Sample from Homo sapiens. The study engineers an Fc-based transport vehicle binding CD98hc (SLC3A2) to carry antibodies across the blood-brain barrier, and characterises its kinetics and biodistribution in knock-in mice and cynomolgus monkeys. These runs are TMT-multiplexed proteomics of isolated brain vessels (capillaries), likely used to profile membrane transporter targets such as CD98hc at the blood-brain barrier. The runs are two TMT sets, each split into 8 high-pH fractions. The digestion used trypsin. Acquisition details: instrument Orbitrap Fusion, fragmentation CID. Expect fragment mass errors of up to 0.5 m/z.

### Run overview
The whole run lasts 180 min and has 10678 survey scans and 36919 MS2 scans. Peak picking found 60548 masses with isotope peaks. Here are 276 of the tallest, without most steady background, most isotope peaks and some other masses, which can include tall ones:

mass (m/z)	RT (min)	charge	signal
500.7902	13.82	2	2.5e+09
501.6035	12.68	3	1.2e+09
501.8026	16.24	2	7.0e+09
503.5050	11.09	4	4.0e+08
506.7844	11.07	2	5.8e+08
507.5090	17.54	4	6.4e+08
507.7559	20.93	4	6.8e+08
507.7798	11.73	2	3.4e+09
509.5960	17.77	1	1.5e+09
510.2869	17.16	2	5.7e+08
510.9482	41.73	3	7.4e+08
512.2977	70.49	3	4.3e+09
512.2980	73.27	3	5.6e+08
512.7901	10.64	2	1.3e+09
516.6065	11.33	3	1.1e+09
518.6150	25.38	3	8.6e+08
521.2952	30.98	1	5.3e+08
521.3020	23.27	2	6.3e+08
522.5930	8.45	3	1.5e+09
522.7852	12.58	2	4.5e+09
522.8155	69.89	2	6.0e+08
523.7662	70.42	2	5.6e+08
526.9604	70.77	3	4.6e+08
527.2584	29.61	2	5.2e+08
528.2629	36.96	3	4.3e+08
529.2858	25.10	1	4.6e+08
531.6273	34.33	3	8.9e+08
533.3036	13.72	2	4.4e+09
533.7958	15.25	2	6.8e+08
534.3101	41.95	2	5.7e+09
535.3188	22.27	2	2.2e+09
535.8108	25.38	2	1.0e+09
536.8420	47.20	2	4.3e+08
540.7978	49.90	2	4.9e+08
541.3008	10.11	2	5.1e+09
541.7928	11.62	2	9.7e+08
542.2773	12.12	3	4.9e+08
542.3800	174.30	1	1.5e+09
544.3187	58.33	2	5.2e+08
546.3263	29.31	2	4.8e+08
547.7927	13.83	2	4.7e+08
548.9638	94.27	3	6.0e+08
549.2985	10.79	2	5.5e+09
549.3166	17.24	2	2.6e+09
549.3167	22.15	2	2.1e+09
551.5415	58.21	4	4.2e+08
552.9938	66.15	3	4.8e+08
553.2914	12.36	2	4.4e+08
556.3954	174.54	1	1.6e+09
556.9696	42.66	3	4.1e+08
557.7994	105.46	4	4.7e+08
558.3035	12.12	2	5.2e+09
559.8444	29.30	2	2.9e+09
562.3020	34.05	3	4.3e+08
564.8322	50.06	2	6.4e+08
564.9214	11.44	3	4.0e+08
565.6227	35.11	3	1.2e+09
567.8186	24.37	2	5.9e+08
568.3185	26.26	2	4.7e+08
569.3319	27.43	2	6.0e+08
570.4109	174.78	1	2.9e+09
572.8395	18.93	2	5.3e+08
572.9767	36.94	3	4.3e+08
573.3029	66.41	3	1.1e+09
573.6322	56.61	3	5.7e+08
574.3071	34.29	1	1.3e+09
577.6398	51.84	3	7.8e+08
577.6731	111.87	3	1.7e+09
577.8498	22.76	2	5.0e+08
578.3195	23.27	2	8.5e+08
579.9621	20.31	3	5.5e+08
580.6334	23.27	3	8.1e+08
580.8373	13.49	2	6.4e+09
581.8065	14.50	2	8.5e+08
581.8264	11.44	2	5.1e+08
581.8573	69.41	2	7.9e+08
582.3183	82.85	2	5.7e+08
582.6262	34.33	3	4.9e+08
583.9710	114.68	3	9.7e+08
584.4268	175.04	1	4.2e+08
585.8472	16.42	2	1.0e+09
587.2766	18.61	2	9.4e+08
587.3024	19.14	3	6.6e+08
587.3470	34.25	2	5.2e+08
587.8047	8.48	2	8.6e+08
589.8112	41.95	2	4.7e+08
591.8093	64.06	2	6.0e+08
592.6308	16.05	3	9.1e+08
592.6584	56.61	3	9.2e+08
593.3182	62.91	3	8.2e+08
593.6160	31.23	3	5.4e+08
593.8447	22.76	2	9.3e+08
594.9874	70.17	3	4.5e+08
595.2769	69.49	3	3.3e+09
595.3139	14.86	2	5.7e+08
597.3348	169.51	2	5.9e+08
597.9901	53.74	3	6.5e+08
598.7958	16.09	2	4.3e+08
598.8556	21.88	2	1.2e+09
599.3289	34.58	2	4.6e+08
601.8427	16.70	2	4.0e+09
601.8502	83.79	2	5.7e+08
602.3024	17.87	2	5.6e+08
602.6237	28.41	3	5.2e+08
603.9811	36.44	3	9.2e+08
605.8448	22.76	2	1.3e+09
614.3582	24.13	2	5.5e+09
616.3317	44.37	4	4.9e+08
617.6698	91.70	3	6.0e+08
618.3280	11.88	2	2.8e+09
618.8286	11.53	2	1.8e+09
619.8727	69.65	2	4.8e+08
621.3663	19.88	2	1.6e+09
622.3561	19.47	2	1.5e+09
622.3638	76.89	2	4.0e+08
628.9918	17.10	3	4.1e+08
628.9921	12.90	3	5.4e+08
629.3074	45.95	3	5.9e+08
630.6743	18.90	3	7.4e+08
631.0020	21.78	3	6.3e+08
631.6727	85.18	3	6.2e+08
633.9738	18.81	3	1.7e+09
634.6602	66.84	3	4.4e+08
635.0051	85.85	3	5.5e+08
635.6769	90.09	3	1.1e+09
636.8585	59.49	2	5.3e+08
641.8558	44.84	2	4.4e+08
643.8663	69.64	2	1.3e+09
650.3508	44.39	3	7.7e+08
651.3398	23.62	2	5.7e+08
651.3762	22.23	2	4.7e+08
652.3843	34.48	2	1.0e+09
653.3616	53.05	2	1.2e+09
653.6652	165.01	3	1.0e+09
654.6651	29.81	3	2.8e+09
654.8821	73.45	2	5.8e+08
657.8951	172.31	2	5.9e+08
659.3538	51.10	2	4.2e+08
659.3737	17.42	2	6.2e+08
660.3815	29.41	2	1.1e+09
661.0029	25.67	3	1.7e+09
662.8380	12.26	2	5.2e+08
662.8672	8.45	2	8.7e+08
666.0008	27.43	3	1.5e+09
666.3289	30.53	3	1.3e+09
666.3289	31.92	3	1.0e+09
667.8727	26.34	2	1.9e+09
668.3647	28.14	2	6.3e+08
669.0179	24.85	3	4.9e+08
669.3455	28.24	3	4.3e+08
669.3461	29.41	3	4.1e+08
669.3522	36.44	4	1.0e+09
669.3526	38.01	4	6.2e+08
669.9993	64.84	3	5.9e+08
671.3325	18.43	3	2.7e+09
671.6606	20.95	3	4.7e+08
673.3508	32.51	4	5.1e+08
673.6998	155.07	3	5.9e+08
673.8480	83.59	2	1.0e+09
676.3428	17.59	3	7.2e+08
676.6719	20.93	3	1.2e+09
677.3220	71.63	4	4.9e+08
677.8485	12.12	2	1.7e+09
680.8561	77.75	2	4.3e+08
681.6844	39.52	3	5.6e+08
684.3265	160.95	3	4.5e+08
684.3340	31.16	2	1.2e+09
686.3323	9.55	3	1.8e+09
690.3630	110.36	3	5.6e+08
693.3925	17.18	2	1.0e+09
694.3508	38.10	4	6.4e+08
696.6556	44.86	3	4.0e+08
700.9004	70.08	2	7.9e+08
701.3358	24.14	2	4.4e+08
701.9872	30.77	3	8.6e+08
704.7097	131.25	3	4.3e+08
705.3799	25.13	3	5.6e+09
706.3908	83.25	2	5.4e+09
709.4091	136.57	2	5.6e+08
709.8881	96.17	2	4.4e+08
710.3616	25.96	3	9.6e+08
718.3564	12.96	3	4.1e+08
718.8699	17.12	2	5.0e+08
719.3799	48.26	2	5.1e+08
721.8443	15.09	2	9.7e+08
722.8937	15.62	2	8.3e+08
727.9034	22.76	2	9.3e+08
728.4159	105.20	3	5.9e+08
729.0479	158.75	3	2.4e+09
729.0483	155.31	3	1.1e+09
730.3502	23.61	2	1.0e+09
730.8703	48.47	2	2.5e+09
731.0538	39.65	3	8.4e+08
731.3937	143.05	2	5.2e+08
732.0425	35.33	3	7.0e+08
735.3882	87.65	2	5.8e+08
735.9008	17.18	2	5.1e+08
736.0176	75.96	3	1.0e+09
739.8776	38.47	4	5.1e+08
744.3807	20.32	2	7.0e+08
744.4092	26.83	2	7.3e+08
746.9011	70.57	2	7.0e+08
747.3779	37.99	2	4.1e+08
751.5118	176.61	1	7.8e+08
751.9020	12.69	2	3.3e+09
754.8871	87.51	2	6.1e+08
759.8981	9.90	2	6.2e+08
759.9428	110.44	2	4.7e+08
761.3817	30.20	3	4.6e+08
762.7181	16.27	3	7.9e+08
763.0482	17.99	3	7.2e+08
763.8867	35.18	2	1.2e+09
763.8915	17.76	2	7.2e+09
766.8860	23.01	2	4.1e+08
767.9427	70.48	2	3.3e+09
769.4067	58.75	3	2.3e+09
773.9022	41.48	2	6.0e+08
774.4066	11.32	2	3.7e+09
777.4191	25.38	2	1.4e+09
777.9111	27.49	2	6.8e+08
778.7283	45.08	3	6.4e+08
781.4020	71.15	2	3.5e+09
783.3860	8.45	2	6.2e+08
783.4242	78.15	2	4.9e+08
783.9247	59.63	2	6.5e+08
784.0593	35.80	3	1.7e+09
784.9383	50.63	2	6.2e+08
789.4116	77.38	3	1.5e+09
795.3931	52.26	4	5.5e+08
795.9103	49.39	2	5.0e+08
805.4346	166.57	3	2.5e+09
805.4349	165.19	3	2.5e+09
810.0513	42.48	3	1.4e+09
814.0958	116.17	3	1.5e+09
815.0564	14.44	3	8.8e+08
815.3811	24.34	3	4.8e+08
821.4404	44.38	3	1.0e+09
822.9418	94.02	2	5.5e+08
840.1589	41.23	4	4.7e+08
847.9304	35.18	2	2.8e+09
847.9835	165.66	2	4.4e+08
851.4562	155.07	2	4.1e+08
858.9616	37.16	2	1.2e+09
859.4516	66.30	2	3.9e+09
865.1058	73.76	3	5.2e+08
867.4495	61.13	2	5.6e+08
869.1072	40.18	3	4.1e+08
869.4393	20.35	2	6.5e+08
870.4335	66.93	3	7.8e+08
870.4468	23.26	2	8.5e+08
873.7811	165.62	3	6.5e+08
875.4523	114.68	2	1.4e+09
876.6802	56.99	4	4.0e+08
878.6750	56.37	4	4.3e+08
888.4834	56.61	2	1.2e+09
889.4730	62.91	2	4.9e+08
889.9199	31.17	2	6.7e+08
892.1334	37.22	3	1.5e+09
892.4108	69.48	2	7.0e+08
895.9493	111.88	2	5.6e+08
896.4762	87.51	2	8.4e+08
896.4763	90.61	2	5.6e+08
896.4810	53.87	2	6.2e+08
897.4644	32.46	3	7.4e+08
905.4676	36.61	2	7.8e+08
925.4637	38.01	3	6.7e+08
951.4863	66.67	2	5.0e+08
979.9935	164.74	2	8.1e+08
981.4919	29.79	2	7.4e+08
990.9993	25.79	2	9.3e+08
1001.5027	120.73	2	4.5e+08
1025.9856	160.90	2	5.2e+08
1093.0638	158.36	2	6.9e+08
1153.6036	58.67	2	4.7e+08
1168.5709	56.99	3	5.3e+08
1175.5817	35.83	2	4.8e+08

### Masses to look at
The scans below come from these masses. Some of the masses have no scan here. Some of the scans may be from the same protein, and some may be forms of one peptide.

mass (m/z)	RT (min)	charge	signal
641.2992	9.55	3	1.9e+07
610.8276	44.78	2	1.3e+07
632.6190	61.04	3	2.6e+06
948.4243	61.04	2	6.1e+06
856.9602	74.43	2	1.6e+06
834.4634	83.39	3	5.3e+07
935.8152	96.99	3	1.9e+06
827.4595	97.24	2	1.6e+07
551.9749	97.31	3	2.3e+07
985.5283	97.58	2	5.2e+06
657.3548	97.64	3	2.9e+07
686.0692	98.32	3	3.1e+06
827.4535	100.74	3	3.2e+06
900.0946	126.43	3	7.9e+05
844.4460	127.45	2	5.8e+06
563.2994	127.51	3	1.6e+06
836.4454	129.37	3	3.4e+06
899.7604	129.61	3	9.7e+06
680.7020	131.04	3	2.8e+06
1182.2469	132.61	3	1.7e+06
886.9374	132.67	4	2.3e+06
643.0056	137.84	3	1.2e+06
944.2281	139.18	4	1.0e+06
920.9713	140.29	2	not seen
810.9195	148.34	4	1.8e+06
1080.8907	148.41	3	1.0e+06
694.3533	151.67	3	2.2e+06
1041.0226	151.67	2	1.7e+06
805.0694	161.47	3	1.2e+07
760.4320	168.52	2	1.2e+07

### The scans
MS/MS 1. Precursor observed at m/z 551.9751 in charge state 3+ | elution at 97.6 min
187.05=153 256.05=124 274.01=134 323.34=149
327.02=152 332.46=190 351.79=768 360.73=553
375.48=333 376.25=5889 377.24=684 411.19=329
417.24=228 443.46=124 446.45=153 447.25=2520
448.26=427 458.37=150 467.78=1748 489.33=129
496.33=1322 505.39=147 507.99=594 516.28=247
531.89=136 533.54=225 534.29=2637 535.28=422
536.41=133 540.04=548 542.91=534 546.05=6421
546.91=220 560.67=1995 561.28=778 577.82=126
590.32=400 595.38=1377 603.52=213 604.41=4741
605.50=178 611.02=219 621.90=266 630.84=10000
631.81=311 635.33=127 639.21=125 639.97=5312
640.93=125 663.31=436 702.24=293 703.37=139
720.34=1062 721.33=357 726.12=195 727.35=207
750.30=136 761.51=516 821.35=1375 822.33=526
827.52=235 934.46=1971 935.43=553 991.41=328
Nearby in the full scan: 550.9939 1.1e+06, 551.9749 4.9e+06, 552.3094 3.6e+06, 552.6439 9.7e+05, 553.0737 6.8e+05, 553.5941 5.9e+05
Putative IDs:
- [TMT6plex]-YIEDAIGESAK[TMT6plex] (confidence 0.99)
From: Vesicular glutamate transporter 1 (SLC17A7, Q9P2U7)
Fragment ions: 360.73 y5^2, 376.25 y1, 377.24 y1 13C, 411.19 b5^2, 417.24 y6^2, 447.25 y2, 448.26 y2 13C, 467.78 b6^2, 496.33 b7^2, 516.28 y3-18, 534.29 y3, 535.28 y3 13C, 546.05 parent-18^3, 560.67 b8^2, 595.38 b9-18^2, 604.41 b9^2, 630.84 b10-18^2, 639.97 b10^2, 663.31 y4, 720.34 y5, 721.33 y5 13C, 821.35 b5, 822.33 b5 13C, 934.46 b6, 935.43 b6 13C, 991.41 b7

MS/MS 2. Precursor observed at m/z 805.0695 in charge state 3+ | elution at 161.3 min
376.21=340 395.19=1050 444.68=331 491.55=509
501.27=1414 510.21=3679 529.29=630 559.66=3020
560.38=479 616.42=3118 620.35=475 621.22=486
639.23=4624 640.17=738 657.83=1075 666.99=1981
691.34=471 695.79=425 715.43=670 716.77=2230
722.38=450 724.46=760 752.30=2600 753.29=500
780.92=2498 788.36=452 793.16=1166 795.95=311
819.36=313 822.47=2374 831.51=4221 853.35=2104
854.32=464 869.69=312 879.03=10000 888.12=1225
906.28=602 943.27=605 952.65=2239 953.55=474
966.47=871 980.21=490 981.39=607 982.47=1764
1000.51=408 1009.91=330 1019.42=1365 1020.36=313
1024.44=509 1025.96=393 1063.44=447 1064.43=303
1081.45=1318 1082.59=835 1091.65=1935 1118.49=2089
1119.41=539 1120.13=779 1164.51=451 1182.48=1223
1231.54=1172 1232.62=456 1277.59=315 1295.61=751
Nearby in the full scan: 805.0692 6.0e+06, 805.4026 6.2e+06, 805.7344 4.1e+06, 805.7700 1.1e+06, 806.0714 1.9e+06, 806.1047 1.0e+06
Putative IDs:
- [TMT6plex]-GGSDSDASLVITDLTLEDYGR (confidence 0.99)
From: Hyaluronan and proteoglycan link protein 1 (HAPLN1, P10915)
Fragment ions: 395.19 y3, 510.21 y4, 559.66 b10^2, 616.42 b11^2, 621.22 y5-18, 639.23 y5, 640.17 y5 13C, 657.83 b12-18^2, 666.99 b12^2, 715.43 b13-18^2, 724.46 b13^2, 752.30 y6, 753.29 y6 13C, 780.92 b14^2, 819.36 b7, 822.47 b15-18^2, 831.51 b15^2, 853.35 y7, 854.32 y7 13C, 879.03 b16-18^2, 888.12 b16^2, 906.28 b8, 952.65 b17^2, 966.47 y8, 1009.91 b18^2, 1019.42 b9, 1020.36 b9 13C, 1063.44 y9-18, 1081.45 y9, 1082.59 y9 13C, 1091.65 b19^2, 1118.49 b10, 1119.41 b10 13C, 1120.13 b20^2, 1164.51 y10-18, 1182.48 y10, 1231.54 b11, 1232.62 b11 13C, 1277.59 y11-18, 1295.61 y11

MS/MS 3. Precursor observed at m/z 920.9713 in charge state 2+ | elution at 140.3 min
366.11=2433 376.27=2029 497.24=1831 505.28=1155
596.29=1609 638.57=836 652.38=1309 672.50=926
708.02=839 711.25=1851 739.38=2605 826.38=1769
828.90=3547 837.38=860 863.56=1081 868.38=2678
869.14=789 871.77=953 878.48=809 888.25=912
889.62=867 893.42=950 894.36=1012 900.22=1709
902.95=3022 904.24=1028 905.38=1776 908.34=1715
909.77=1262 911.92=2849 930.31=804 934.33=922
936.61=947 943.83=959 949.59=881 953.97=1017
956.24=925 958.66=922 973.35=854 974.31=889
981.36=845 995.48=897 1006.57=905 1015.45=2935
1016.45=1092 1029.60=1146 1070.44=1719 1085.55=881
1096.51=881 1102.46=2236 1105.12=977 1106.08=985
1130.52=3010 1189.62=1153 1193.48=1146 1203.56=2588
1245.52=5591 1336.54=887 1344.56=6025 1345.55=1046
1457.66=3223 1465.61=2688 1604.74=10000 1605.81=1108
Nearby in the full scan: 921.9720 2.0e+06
Putative IDs:
- HVFIVDDFESFEK[TMT6plex] (confidence 0.99)
From: Collagen alpha-1(XII) chain (COL12A1, Q99715)
Fragment ions: 366.11 b3-18, 376.27 y1, 497.24 b4, 505.28 y2, 596.29 b5, 652.38 y3, 711.25 b6, 739.38 y4, 826.38 b7, 868.38 y5, 911.92 parent-18^2, 973.35 b8, 1015.45 y6, 1016.45 y6 13C, 1102.46 b9, 1130.52 y7, 1189.62 b10, 1245.52 y8, 1336.54 b11, 1344.56 y9, 1345.55 y9 13C, 1457.66 y10, 1465.61 b12, 1604.74 y11, 1605.81 y11 13C

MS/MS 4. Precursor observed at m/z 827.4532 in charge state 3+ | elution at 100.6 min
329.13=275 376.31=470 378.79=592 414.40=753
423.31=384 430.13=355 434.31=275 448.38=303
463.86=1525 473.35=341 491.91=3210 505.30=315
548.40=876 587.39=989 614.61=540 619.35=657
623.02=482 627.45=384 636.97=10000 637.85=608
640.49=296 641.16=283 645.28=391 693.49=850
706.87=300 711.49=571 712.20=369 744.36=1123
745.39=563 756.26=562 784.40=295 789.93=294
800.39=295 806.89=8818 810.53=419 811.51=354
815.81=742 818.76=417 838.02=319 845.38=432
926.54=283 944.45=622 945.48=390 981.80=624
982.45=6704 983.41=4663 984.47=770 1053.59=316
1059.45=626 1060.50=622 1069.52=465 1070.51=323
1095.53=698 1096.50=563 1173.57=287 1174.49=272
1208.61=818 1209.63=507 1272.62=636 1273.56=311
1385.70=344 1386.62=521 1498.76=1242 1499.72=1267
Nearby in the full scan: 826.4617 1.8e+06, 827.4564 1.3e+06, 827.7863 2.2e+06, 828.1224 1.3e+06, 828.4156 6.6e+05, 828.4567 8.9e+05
Putative IDs:
- [TMT6plex]-ETANVTVDNVLIPEHNEK[TMT6plex] (confidence 0.99)
From: Interleukin-1 receptor-associated kinase 3 (IRAK3, Q9Y616)
Fragment ions: 376.31 y1, 378.79 y4^2, 463.86 b7-18^2, 491.91 y6^2, 505.30 y2, 548.40 y7^2, 587.39 b9^2, 619.35 y3, 636.97 b10^2, 645.28 b4, 693.49 b11^2, 711.49 y10^2, 744.36 b5, 745.39 b5 13C, 845.38 b6, 926.54 b7-18, 944.45 b7, 945.48 b7 13C, 982.45 y6, 983.41 y6 13C, 1059.45 b8, 1095.53 y7, 1096.50 y7 13C, 1173.57 b9, 1208.61 y8, 1209.63 y8 13C, 1272.62 b10, 1273.56 b10 13C, 1385.70 b11, 1498.76 b12, 1499.72 b12 13C

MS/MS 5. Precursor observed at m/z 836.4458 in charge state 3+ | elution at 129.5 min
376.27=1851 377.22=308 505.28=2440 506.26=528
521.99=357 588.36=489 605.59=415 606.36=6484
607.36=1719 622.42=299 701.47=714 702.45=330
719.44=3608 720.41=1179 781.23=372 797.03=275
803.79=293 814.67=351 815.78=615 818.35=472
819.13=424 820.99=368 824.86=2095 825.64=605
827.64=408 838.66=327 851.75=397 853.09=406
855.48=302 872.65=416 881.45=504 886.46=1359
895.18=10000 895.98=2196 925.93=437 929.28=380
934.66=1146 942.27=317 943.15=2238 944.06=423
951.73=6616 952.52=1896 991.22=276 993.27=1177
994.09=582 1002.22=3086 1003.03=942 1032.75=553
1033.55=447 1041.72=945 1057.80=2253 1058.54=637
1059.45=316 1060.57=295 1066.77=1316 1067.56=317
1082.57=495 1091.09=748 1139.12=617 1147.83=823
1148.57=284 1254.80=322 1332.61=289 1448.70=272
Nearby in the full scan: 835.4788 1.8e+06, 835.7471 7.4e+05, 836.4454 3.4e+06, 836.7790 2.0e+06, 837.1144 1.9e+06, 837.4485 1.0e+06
Putative IDs:
- NVLVTLYERDEDNNLLTEK[TMT6plex] (confidence 0.99)
From: SPARC (SPARC, P09486)
Fragment ions: 376.27 y1, 377.22 y1 13C, 505.28 y2, 506.26 y2 13C, 606.36 y3, 607.36 y3 13C, 622.42 b6-18, 719.44 y4, 720.41 y4 13C, 838.66 b14^2, 853.09 y12^2, 895.18 b15^2, 934.66 y13^2, 951.73 b16^2, 991.22 y14^2, 993.27 b17-18^2, 1002.22 b17^2, 1041.72 y15^2, 1057.80 b18-18^2, 1066.77 b18^2, 1091.09 y16^2, 1147.83 y17^2, 1332.61 b11

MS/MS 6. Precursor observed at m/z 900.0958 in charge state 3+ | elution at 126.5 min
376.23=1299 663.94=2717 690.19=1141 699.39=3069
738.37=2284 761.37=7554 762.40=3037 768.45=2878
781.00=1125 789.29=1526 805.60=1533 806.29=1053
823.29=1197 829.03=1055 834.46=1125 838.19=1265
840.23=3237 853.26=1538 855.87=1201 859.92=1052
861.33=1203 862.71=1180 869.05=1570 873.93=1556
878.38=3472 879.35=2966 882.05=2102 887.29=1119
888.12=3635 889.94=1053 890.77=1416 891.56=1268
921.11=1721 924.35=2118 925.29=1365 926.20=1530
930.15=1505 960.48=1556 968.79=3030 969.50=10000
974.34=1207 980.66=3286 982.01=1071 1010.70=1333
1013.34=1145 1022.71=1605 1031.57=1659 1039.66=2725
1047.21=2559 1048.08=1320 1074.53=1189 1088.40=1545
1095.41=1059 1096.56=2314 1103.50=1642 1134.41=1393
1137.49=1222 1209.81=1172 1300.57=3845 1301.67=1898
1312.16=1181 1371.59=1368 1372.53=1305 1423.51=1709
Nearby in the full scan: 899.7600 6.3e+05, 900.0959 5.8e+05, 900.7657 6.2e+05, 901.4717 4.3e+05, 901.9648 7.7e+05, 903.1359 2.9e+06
Putative IDs:
- [TMT6plex]-MIATDPDDTHAYNVADFESLSR isolated at M+1 (confidence 0.75)
- none of these (confidence 0.25)
From: Collagen alpha-1(XII) chain (COL12A1, Q99715), if the peptide is right
Fragment ions: 663.94 b10^2, 699.39 b11^2, 738.37 y6, 761.37 b5, 762.40 b5 13C, 781.00 b12^2, 805.60 y14^2, 829.03 b13-18^2, 838.19 b13^2, 853.26 y7, 878.38 b14-18^2, 887.29 b14^2, 924.35 y8, 925.29 y8 13C, 968.79 y17^2, 980.66 b16^2, 1088.40 b8, 1137.49 y10, 1300.57 y11, 1301.67 y11 13C, 1371.59 y12, 1372.53 y12 13C

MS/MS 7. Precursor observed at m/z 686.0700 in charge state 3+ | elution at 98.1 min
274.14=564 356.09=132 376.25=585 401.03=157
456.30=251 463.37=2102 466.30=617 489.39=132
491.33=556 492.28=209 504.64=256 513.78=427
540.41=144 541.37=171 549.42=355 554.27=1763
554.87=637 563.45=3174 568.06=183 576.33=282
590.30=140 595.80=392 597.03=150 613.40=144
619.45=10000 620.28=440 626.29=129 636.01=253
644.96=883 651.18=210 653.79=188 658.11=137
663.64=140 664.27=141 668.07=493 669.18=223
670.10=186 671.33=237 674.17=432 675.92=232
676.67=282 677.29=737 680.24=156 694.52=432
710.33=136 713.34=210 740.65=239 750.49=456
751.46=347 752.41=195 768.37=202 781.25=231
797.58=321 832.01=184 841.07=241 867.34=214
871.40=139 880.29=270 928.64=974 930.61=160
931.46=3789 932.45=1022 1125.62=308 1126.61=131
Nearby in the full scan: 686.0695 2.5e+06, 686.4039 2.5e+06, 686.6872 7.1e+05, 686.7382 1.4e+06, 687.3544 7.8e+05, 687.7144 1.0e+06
Putative IDs:
- TVPEELVK[TMT6plex]PEELSK[TMT6plex] (confidence 0.99)
From: Pre-mRNA-processing factor 19 (PRPF19, Q9UMS4)
Fragment ions: 376.25 y1, 463.37 y2, 466.30 y6^2, 554.27 b8-18^2, 563.45 b8^2, 576.33 y3, 619.45 y12^3, 644.96 y7^2, 694.52 y8^2, 768.37 b7, 797.58 b12^2, 841.07 b13^2, 928.64 y12^2, 931.46 y6, 932.45 y6 13C, 1125.62 b8, 1126.61 b8 13C

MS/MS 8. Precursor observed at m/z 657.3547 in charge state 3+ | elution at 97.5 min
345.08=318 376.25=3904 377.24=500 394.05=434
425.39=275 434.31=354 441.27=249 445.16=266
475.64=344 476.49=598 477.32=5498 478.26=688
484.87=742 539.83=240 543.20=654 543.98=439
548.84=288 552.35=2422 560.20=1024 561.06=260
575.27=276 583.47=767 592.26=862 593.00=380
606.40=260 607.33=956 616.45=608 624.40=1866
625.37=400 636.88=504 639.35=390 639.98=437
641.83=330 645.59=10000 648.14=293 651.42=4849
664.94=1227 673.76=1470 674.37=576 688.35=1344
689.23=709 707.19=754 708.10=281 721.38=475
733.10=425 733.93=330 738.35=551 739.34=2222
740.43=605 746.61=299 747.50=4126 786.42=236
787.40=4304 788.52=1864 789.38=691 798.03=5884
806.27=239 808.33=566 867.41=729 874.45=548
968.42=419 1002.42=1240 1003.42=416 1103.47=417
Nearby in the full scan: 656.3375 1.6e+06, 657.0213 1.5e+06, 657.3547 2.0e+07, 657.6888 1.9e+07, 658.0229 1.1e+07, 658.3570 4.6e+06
Putative IDs:
- [TMT6plex]-EDTIVSQTQDFTK[TMT6plex] (confidence 0.99)
From: Platelet endothelial cell adhesion molecule (PECAM1, P16284)
Fragment ions: 376.25 y1, 377.24 y1 13C, 477.32 y2, 478.26 y2 13C, 484.87 y6^2, 548.84 y7^2, 552.35 b8^2, 575.27 b3, 592.26 y8^2, 607.33 y3-17 or b9-18^2, 624.40 y3, 625.37 y3 13C, 641.83 y9^2, 651.42 parent-18^3, 664.94 b10-18^2, 673.76 b10^2, 688.35 b4, 689.23 b4 13C, 721.38 y4-18, 739.34 y4, 740.43 y4 13C, 747.50 b11^2, 787.40 b5, 788.52 b5 13C, 798.03 b12^2, 867.41 y5, 874.45 b6, 968.42 y6, 1002.42 b7, 1003.42 b7 13C, 1103.47 b8

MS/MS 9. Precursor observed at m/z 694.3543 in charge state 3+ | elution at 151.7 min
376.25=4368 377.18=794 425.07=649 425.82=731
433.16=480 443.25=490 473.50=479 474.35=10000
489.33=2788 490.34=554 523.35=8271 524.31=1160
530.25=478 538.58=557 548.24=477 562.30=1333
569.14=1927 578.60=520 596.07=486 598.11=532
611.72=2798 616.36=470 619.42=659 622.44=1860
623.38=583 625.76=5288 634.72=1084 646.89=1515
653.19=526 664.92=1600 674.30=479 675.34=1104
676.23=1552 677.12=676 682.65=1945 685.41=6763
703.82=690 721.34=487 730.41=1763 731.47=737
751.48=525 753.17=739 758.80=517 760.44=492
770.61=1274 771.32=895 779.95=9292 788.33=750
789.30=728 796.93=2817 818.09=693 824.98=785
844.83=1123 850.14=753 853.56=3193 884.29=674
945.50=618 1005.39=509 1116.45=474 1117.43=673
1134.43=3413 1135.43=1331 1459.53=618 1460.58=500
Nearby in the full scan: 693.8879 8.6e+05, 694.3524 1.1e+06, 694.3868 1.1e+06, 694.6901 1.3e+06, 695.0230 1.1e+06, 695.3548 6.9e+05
Putative IDs:
- FEGVELNTDEPPMVFK[TMT6plex] (confidence 0.99)
From: Ubiquitin carboxyl-terminal hydrolase 14 (USP14, P54578)
Fragment ions: 376.25 y1, 377.18 y1 13C, 425.82 y5^2, 433.16 b4, 474.35 y6^2, 523.35 y2, 524.31 y2 13C, 562.30 b5, 616.36 b11^2, 622.44 y3, 623.38 y3 13C, 646.89 y9^2, 664.92 b12^2, 675.34 b6, 703.82 y10^2, 721.34 b13-18^2, 730.41 b13^2, 751.48 y11-18^2, 760.44 y11^2, 779.95 b14^2, 824.98 y12^2, 853.56 b15^2, 1005.39 b9, 1116.45 b10-18, 1117.43 b10-17, 1134.43 b10, 1135.43 b10 13C, 1459.53 b13, 1460.58 b13 13C

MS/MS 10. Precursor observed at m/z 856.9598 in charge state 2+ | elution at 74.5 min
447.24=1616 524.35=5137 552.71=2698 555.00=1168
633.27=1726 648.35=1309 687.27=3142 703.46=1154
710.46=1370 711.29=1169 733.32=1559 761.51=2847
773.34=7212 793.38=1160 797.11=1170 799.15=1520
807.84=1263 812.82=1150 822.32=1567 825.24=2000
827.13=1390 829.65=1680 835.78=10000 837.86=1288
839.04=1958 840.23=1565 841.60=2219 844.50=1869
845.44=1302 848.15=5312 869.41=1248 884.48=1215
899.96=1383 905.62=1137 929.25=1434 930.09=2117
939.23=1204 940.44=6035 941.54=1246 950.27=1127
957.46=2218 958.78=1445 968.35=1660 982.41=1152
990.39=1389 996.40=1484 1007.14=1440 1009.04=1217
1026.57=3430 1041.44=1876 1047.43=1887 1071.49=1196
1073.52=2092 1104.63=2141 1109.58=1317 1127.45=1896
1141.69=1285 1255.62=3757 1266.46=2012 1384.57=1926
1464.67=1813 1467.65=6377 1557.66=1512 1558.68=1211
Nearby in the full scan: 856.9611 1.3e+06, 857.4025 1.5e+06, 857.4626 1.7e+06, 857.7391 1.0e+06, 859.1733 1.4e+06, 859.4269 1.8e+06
Putative IDs:
- [TMT6plex]-VNSAGDAIGLQPDAR (confidence 0.98)
From: Rap guanine nucleotide exchange factor 3 (RAPGEF3, O95398)
Fragment ions: 773.34 b6, 844.50 b7, 845.44 b7 13C, 848.15 parent-18^2, 869.41 y8, 940.44 y9, 941.54 y9 13C, 957.46 b8, 996.40 b9-18, 1109.58 b10-18, 1127.45 b10, 1255.62 b11, 1384.57 y14, 1467.65 b13

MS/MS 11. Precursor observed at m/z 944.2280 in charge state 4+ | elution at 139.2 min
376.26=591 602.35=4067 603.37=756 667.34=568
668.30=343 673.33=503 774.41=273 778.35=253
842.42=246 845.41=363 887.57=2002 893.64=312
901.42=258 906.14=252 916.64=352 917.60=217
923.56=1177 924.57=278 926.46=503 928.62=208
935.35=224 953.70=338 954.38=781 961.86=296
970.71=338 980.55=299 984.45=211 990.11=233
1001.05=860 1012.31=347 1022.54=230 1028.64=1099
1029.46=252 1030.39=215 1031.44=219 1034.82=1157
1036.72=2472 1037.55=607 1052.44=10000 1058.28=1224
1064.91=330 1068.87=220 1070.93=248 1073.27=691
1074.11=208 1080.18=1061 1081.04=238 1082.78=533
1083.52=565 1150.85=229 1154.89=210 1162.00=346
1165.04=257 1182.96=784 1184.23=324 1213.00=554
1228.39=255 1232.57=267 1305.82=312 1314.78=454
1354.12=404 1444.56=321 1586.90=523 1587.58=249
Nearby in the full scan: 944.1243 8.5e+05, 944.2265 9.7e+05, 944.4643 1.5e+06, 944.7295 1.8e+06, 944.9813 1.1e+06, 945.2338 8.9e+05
Putative IDs:
- [TMT6plex]-SVGGSEHPPQWSPNGVLLSPEDEEELTAPEK[TMT6plex] (confidence 0.90)
From: Laminin subunit gamma-3 (LAMC3, Q9Y6N6)
Fragment ions: 376.26 y1, 602.35 y3, 673.33 y4, 774.41 y5, 845.41 b14^2, 887.57 y6, 923.56 b16^2, 980.55 b8, 1036.72 b18^2, 1080.18 b19^2, 1586.90 b28^2

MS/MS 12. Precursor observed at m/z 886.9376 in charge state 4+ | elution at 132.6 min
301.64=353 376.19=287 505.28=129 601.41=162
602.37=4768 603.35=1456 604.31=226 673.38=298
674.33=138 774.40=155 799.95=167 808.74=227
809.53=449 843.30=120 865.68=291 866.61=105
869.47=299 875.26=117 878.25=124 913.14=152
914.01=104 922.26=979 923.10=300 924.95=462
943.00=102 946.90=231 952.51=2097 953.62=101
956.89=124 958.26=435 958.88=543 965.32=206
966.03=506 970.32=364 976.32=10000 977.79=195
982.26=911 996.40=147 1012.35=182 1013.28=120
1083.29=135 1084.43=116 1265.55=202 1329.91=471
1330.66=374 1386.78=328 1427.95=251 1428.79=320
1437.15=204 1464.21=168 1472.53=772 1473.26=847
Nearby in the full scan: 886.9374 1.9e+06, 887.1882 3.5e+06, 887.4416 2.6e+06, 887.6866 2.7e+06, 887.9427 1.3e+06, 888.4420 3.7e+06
Against scan 11, this peptide measures about 229.16 Da lighter. Recurring here: that scan's y3 and y4. Shifted by that mass, divided by the ion's charge: scan 11's b18^2 to 922.26, b28^2 to 1472.53.
Putative IDs:
- SVGGSEHPPQWSPNGVLLSPEDEEELTAPEK[TMT6plex] (confidence 0.90)
From: Laminin subunit gamma-3 (LAMC3, Q9Y6N6)
Fragment ions: 301.64 y3^2, 602.37 y3, 603.35 y3 13C, 673.38 y4, 674.33 y4 13C, 865.68 b17^2, 869.47 y6-18, 922.26 b18^2, 976.32 b10, 1329.91 b25^2, 1472.53 b28^2

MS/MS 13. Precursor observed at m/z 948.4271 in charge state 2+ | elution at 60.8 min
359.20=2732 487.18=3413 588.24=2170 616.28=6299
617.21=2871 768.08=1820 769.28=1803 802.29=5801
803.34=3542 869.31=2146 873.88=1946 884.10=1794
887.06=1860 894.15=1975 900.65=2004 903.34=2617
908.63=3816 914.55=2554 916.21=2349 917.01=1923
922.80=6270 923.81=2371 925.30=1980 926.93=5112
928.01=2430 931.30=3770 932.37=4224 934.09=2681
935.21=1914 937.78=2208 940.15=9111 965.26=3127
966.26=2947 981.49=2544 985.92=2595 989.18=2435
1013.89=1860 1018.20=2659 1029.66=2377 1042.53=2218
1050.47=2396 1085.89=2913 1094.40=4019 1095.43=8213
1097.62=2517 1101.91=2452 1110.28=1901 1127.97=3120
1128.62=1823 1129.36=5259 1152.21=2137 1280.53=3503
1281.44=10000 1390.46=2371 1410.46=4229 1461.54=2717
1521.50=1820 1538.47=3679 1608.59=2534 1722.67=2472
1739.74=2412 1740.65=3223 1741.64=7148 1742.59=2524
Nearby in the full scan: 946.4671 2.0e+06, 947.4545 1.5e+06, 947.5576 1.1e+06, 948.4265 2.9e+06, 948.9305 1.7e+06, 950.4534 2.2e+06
Putative IDs:
- [TMT6plex]-EQEGEYYC[Carbamidomethyl]TAFNR (confidence 0.99)
From: Platelet endothelial cell adhesion molecule (PECAM1, P16284)
Fragment ions: 359.20 b1, 487.18 b2, 588.24 a3, 616.28 b3, 617.21 b3 13C, 802.29 b5, 803.34 b5 13C, 931.30 y7, 940.15 parent-17^2, 965.26 b6, 1094.40 y8, 1280.53 y10

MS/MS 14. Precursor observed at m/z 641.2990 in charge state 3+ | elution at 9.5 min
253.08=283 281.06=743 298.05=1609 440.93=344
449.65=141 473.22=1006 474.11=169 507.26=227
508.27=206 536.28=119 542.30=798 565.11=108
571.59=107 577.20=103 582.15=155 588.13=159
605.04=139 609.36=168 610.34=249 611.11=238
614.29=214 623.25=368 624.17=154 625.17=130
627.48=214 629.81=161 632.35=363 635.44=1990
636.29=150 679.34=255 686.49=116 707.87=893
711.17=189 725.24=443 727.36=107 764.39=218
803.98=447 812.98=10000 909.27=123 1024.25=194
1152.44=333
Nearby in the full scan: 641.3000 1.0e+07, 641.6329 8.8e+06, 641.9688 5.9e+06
Putative IDs:
- C[Carbamidomethyl]HPLGSQEDQC[Carbamidomethyl]HPK[TMT6plex] (confidence 0.99)
From: Laminin subunit gamma-3 (LAMC3, Q9Y6N6)
Fragment ions: 281.06 b2-17, 298.05 b2, 473.22 y2, 474.11 y2 13C, 507.26 y6^2, 542.30 y12^3, 610.34 y3, 635.44 parent-18^3, 679.34 y9^2, 707.87 y10^2, 725.24 b12^2, 764.39 y11^2, 803.98 y12-18^2, 812.98 y12^2, 1152.44 b10

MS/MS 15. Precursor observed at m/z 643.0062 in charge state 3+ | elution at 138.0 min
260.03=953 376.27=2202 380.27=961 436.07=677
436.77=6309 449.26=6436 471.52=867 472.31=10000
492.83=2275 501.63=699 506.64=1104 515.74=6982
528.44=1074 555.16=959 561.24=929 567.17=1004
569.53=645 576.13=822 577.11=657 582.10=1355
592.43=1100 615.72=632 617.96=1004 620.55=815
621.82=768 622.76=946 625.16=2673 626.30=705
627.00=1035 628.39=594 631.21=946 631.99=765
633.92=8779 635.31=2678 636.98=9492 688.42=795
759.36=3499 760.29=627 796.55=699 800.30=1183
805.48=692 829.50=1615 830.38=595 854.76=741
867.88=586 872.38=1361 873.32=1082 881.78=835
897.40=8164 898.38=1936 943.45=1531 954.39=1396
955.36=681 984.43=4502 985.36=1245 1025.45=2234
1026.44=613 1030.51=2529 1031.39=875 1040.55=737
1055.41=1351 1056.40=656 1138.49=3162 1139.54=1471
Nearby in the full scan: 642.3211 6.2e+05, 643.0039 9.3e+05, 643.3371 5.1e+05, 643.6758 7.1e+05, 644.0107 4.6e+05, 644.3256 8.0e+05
Putative IDs:
- [TMT6plex]-SELEAIASPPAETHVF (confidence 0.99)
From: Collagen alpha-1(XII) chain (COL12A1, Q99715)
Fragment ions: 380.27 b5^2, 436.77 b6^2, 449.26 y8^2, 472.31 b7^2, 492.83 y9^2, 515.74 b8^2, 528.44 y10^2, 620.55 y12^2, 636.98 parent-18^3, 688.42 b4, 759.36 b5, 760.29 b5 13C, 800.30 y7, 872.38 b6 or b15-18^2, 881.78 b15^2, 897.40 y8, 898.38 y8 13C, 943.45 b7, 984.43 y9, 985.36 y9 13C, 1030.51 b8, 1031.39 b8 13C, 1055.41 y10, 1056.40 y10 13C

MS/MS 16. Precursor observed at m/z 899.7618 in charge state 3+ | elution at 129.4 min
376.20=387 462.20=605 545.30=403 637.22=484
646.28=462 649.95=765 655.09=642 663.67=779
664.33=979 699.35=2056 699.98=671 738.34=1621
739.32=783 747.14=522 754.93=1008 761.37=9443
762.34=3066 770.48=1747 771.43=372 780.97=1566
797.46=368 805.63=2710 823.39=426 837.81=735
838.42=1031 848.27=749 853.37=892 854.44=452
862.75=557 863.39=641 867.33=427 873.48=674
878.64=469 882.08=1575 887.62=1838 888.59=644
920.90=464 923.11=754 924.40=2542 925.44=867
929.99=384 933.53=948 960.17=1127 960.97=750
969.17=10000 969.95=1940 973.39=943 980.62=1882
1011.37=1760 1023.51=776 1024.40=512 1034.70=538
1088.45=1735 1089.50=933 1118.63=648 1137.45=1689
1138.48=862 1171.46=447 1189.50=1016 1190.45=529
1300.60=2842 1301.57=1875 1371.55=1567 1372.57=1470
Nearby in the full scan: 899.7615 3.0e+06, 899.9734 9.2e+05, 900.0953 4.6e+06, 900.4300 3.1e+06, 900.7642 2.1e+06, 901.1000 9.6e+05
Putative IDs:
- [TMT6plex]-MIATDPDDTHAYNVADFESLSR (confidence 0.99)
From: Collagen alpha-1(XII) chain (COL12A1, Q99715)
Fragment ions: 462.20 y4, 545.30 b3, 646.28 b4, 699.35 b11^2, 738.34 y6, 739.32 y6 13C, 754.93 y13^2, 761.37 b5, 762.34 b5 13C, 780.97 b12^2, 805.63 y14^2, 837.81 b13^2, 853.37 y7, 854.44 y7 13C, 863.39 y15^2, 887.62 b14^2, 920.90 y16^2, 923.11 b15^2, 924.40 y8, 925.44 y8 13C, 969.17 y17^2, 973.39 b7, 980.62 b16^2, 1023.51 y9, 1024.40 y9 13C, 1088.45 b8, 1089.50 b8 13C, 1118.63 b18^2, 1137.45 y10, 1138.48 y10 13C, 1171.46 b9-18, 1189.50 b9, 1190.45 b9 13C, 1300.60 y11, 1301.57 y11 13C, 1371.55 y12, 1372.57 y12 13C

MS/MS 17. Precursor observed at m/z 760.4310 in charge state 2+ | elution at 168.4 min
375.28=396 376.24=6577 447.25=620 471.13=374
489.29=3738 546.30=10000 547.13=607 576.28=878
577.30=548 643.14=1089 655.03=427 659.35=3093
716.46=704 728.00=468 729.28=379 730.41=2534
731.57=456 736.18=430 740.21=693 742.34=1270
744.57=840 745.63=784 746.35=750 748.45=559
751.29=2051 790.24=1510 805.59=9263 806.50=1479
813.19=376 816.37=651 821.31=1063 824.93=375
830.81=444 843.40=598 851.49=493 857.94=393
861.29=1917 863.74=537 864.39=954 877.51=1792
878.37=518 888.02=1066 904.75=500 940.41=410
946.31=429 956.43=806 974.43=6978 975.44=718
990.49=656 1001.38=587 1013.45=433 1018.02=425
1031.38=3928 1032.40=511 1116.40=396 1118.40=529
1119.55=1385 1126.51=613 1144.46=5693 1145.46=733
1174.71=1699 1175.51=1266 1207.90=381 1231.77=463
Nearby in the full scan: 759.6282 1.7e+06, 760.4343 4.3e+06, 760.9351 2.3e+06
Putative IDs:
- DEGVELFAIGIK[TMT6plex] (confidence 0.99)
From: Collagen alpha-1(XII) chain (COL12A1, Q99715)
Fragment ions: 376.24 y1, 489.29 y2, 546.30 y3, 547.13 y3 13C, 643.14 b6, 659.35 y4, 730.41 y5, 731.57 y5 13C, 751.29 parent-18^2, 790.24 b7, 843.40 b8-18, 861.29 b8, 877.51 y6, 878.37 y6 13C, 956.43 b9-18, 974.43 b9, 975.44 b9 13C, 990.49 y7, 1013.45 b10-18, 1031.38 b10, 1032.40 b10 13C, 1119.55 y8, 1126.51 b11-18, 1144.46 b11, 1145.46 b11 13C

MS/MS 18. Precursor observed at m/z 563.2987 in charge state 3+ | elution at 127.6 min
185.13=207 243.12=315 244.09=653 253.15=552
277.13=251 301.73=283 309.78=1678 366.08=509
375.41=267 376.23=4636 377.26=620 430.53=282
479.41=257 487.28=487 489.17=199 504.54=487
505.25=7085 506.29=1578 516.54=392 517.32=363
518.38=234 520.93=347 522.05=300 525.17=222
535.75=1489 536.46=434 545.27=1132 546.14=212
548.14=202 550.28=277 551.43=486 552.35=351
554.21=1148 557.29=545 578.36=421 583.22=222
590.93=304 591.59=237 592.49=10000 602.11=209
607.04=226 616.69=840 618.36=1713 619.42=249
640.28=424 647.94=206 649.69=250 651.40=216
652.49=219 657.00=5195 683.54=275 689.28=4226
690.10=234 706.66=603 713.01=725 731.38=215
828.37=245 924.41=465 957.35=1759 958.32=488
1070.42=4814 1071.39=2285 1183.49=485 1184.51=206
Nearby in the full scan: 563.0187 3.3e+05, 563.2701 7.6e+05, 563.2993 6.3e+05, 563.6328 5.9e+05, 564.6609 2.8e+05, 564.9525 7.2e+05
Putative IDs:
- IYIDC[Carbamidomethyl]YEIIEK[TMT6plex] (confidence 0.99)
From: Collagen alpha-1(XII) chain (COL12A1, Q99715)
Fragment ions: 277.13 b2, 309.78 y3^2, 376.23 y1, 377.26 y1 13C, 505.25 y2 or b4, 535.75 b8^2, 592.49 y7^2 or b9^2, 618.36 y3, 619.42 y3 13C, 657.00 b10^2, 731.38 y4, 828.37 b6, 957.35 b7, 958.32 b7 13C, 1070.42 b8, 1071.39 b8 13C

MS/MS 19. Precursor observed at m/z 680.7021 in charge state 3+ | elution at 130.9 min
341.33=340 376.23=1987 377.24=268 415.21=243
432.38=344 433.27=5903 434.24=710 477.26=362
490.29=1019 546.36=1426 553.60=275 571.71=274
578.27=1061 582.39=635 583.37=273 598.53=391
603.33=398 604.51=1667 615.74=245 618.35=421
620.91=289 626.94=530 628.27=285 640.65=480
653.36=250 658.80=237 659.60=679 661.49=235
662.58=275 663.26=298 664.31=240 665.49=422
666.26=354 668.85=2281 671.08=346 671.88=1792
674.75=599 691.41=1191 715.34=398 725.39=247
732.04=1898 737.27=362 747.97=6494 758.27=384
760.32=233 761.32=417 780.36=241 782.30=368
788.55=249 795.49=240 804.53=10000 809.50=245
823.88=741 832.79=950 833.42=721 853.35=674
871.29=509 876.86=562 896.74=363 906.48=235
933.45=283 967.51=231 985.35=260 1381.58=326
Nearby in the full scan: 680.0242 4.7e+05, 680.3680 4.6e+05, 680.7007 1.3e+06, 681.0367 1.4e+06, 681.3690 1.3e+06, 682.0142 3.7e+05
Putative IDs:
- [TMT6plex]-EAGN[Deamidated]ITTDGYEILGK[TMT6plex] (confidence 0.80)
- none of these (confidence 0.20)
From: Collagen alpha-1(XII) chain (COL12A1, Q99715), if the peptide is right
Fragment ions: 376.23 y1, 377.24 y1 13C, 433.27 y2, 434.24 y2 13C, 546.36 y3, 626.94 b10^2, 659.60 y4, 691.41 b11^2, 715.34 b5, 747.97 b12^2, 788.55 y5, 804.53 b13^2, 832.79 b14^2 or y14-18^2, 1381.58 b11

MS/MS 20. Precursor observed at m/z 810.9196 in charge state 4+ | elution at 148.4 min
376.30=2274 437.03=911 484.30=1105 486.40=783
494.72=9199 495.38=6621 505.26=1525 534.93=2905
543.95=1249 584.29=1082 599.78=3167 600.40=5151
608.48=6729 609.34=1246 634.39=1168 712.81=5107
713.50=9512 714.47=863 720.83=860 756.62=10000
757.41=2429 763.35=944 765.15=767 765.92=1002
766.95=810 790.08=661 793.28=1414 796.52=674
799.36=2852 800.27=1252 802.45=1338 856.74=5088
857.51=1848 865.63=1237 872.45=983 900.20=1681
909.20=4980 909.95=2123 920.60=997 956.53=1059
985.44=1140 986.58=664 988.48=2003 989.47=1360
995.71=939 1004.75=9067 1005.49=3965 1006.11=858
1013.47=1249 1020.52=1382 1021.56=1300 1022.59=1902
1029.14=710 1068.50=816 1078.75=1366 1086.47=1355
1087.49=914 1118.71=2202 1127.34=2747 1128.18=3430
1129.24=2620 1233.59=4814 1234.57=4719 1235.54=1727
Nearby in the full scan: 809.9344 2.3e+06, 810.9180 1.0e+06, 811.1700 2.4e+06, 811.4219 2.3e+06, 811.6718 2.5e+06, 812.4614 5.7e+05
Putative IDs:
- [TMT6plex]-EPEEGTLTFPAQSLSPEPLPQEEEK[TMT6plex] (confidence 0.99)
From: Amyloid beta precursor protein binding family B member 1 (APBB1, O00213)
Fragment ions: 376.30 y1, 494.72 y6^2, 505.26 y2, 599.78 y8^2, 634.39 y3, 712.81 y10^2, 756.62 y11^2 or b12-18^2, 763.35 y4, 765.15 b12^2, 856.74 y13^2, 865.63 b14^2, 872.45 b6, 909.20 b15^2, 920.60 y14^2, 985.44 b7, 986.58 b7 13C, 988.48 y6, 989.47 y6 13C, 1004.75 y16^2, 1068.50 b8-18, 1086.47 b8, 1087.49 b8 13C, 1127.34 b19^2, 1233.59 b9, 1234.57 b9 13C

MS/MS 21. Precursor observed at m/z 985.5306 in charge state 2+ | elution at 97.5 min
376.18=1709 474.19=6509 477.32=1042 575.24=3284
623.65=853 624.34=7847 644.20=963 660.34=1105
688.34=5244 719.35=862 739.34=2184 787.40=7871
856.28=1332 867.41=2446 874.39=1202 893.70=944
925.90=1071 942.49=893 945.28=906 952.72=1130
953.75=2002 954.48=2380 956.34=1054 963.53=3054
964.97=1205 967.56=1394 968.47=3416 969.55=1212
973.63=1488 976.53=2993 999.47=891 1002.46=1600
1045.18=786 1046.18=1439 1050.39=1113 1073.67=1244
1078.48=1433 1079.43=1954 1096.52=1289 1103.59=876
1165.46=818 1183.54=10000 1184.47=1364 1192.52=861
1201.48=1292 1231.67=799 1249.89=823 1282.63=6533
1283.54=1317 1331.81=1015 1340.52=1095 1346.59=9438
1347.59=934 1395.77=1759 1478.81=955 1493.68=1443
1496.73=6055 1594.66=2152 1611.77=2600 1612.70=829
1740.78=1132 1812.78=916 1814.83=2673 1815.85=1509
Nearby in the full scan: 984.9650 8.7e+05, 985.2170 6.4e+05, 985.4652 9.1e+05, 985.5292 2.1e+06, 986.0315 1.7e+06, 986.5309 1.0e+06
The same neutral mass as scan 8, at another charge and at about the same time. The peaks in common include scan 8's b7, b8, y1, y2, y3, y4, y5 and y6.
Putative IDs:
- [TMT6plex]-EDTIVSQTQDFTK[TMT6plex] (confidence 0.99)
From: Platelet endothelial cell adhesion molecule (PECAM1, P16284)
Fragment ions: 376.18 y1, 474.19 b2, 477.32 y2, 575.24 b3, 624.34 y3, 660.34 a4, 688.34 b4, 739.34 y4, 787.40 b5, 867.41 y5, 874.39 b6, 968.47 y6, 969.55 y6 13C, 976.53 parent-18^2, 1002.46 b7, 1078.48 y7-18, 1096.52 y7, 1103.59 b8, 1183.54 y8, 1184.47 y8 13C, 1231.67 b9, 1282.63 y9, 1283.54 y9 13C, 1346.59 b10, 1347.59 b10 13C, 1395.77 y10, 1493.68 b11, 1496.73 y11, 1594.66 b12, 1611.77 y12, 1612.70 y12 13C

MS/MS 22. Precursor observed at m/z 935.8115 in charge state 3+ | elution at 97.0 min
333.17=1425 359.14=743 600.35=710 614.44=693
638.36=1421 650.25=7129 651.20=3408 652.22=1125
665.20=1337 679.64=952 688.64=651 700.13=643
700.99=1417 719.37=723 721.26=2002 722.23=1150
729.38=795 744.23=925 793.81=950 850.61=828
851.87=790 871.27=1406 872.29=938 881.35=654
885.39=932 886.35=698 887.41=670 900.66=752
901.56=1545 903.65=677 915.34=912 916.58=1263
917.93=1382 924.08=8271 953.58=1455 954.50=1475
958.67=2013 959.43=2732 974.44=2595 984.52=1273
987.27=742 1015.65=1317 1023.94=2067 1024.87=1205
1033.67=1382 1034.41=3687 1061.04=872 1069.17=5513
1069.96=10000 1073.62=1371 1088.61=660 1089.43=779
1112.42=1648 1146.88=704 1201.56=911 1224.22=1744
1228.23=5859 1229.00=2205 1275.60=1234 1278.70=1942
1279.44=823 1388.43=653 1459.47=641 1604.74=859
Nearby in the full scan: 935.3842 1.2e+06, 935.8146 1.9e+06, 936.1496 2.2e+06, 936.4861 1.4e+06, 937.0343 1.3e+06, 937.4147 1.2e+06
Putative IDs:
- [TMT6plex]-EPLNSDVQYTEVQVSSAESHK[TMT6plex] (confidence 0.90)
From: Platelet endothelial cell adhesion molecule (PECAM1, P16284)
Fragment ions: 359.14 b1, 600.35 y3, 638.36 b9^2, 729.38 y4, 793.81 b12-18^2, 885.39 b6, 916.58 b14^2, 974.44 y7, 984.52 b7, 1073.62 y8, 1112.42 b8, 1201.56 y9, 1224.22 y20^2, 1275.60 b9, 1604.74 b12

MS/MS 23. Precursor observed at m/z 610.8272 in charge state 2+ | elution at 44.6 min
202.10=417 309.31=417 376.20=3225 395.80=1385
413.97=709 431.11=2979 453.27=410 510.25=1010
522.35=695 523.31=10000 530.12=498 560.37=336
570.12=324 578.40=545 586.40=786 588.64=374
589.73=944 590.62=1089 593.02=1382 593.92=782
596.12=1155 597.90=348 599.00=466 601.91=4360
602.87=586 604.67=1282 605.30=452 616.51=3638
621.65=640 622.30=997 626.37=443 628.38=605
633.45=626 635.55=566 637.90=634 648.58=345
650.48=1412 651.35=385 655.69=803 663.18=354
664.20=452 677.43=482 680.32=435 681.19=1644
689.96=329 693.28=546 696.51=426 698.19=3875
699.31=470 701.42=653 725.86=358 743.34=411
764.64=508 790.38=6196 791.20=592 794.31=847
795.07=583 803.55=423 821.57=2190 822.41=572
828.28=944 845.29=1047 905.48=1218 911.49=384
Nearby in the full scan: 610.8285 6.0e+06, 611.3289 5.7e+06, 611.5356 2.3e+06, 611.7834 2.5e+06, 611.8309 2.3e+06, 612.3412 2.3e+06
Putative IDs:
- NSNDPAVFK[TMT6plex] (confidence 0.99)
From: Platelet endothelial cell adhesion molecule (PECAM1, P16284)
Fragment ions: 202.10 b2, 376.20 y1, 395.80 y5^2, 413.97 b4-17, 431.11 b4, 510.25 y7^2 or b5-18, 523.31 y2, 601.91 parent-18^2, 605.30 y3-17, 622.30 y3, 680.32 b7-18, 681.19 b7-17, 693.28 y4, 698.19 b7, 699.31 b7 13C, 790.38 y5, 791.20 y5 13C, 828.28 b8-17, 845.29 b8, 905.48 y6

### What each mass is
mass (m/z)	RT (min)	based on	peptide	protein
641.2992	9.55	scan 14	C[Carbamidomethyl]HPLGSQEDQC[Carbamidomethyl]HPK[TMT6plex]	LAMC3
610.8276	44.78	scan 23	NSNDPAVFK[TMT6plex]	PECAM1
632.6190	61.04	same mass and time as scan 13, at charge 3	[TMT6plex]-EQEGEYYC[Carbamidomethyl]TAFNR	PECAM1
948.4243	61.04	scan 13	[TMT6plex]-EQEGEYYC[Carbamidomethyl]TAFNR	PECAM1
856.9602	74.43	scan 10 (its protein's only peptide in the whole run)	[TMT6plex]-VNSAGDAIGLQPDAR	RAPGEF3 (rests on one peptide)
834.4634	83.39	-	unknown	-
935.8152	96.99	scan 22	[TMT6plex]-EPLNSDVQYTEVQVSSAESHK[TMT6plex]	PECAM1
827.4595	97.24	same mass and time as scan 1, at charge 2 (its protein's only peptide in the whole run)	[TMT6plex]-YIEDAIGESAK[TMT6plex]	SLC17A7 (rests on one peptide)
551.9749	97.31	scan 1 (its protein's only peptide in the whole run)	[TMT6plex]-YIEDAIGESAK[TMT6plex]	SLC17A7 (rests on one peptide)
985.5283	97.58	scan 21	[TMT6plex]-EDTIVSQTQDFTK[TMT6plex]	PECAM1
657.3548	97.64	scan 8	[TMT6plex]-EDTIVSQTQDFTK[TMT6plex]	PECAM1
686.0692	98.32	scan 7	TVPEELVK[TMT6plex]PEELSK[TMT6plex]	PRPF19
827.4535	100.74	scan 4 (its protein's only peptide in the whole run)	[TMT6plex]-ETANVTVDNVLIPEHNEK[TMT6plex]	IRAK3 (rests on one peptide)
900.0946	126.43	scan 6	[TMT6plex]-MIATDPDDTHAYNVADFESLSR isolated at M+1 (uncertain)	COL12A1, if the peptide is right
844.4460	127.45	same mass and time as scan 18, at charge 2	IYIDC[Carbamidomethyl]YEIIEK[TMT6plex]	COL12A1
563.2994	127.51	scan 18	IYIDC[Carbamidomethyl]YEIIEK[TMT6plex]	COL12A1
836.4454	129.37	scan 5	NVLVTLYERDEDNNLLTEK[TMT6plex]	SPARC
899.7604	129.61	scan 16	[TMT6plex]-MIATDPDDTHAYNVADFESLSR	COL12A1
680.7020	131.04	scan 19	[TMT6plex]-EAGN[Deamidated]ITTDGYEILGK[TMT6plex] (uncertain)	COL12A1, if the peptide is right
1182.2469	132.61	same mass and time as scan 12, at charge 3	SVGGSEHPPQWSPNGVLLSPEDEEELTAPEK[TMT6plex]	LAMC3
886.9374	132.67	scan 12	SVGGSEHPPQWSPNGVLLSPEDEEELTAPEK[TMT6plex]	LAMC3
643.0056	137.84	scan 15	[TMT6plex]-SELEAIASPPAETHVF	COL12A1
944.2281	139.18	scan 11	[TMT6plex]-SVGGSEHPPQWSPNGVLLSPEDEEELTAPEK[TMT6plex]	LAMC3
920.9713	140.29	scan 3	HVFIVDDFESFEK[TMT6plex]	COL12A1
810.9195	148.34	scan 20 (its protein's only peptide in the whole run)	[TMT6plex]-EPEEGTLTFPAQSLSPEPLPQEEEK[TMT6plex]	APBB1 (rests on one peptide)
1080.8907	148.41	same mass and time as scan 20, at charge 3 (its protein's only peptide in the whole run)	[TMT6plex]-EPEEGTLTFPAQSLSPEPLPQEEEK[TMT6plex]	APBB1 (rests on one peptide)
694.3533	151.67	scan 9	FEGVELNTDEPPMVFK[TMT6plex]	USP14
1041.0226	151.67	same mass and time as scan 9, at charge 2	FEGVELNTDEPPMVFK[TMT6plex]	USP14
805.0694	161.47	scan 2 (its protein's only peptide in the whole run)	[TMT6plex]-GGSDSDASLVITDLTLEDYGR	HAPLN1 (rests on one peptide)
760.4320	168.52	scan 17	DEGVELFAIGIK[TMT6plex]	COL12A1

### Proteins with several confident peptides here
- Scans 3, 15, 16, 17 and 18: 5 peptides of Collagen alpha-1(XII) chain (COL12A1, Q99715). These scans cover residues 582-597, 1325-1336, 1345-1366, 2479-2491 and 2662-2672 of its 3063 residues. Scans 6 and 19 may belong here too.
- Scans 8, 13, 21, 22 and 23: 4 peptides of Platelet endothelial cell adhesion molecule (PECAM1, P16284). These scans cover residues 362-374, 457-465, 565-577 and 682-702 of its 738 residues.
- Scans 11, 12 and 14: 2 peptides of Laminin subunit gamma-3 (LAMC3, Q9Y6N6). These scans cover residues 515-545 and 919-932 of its 1575 residues.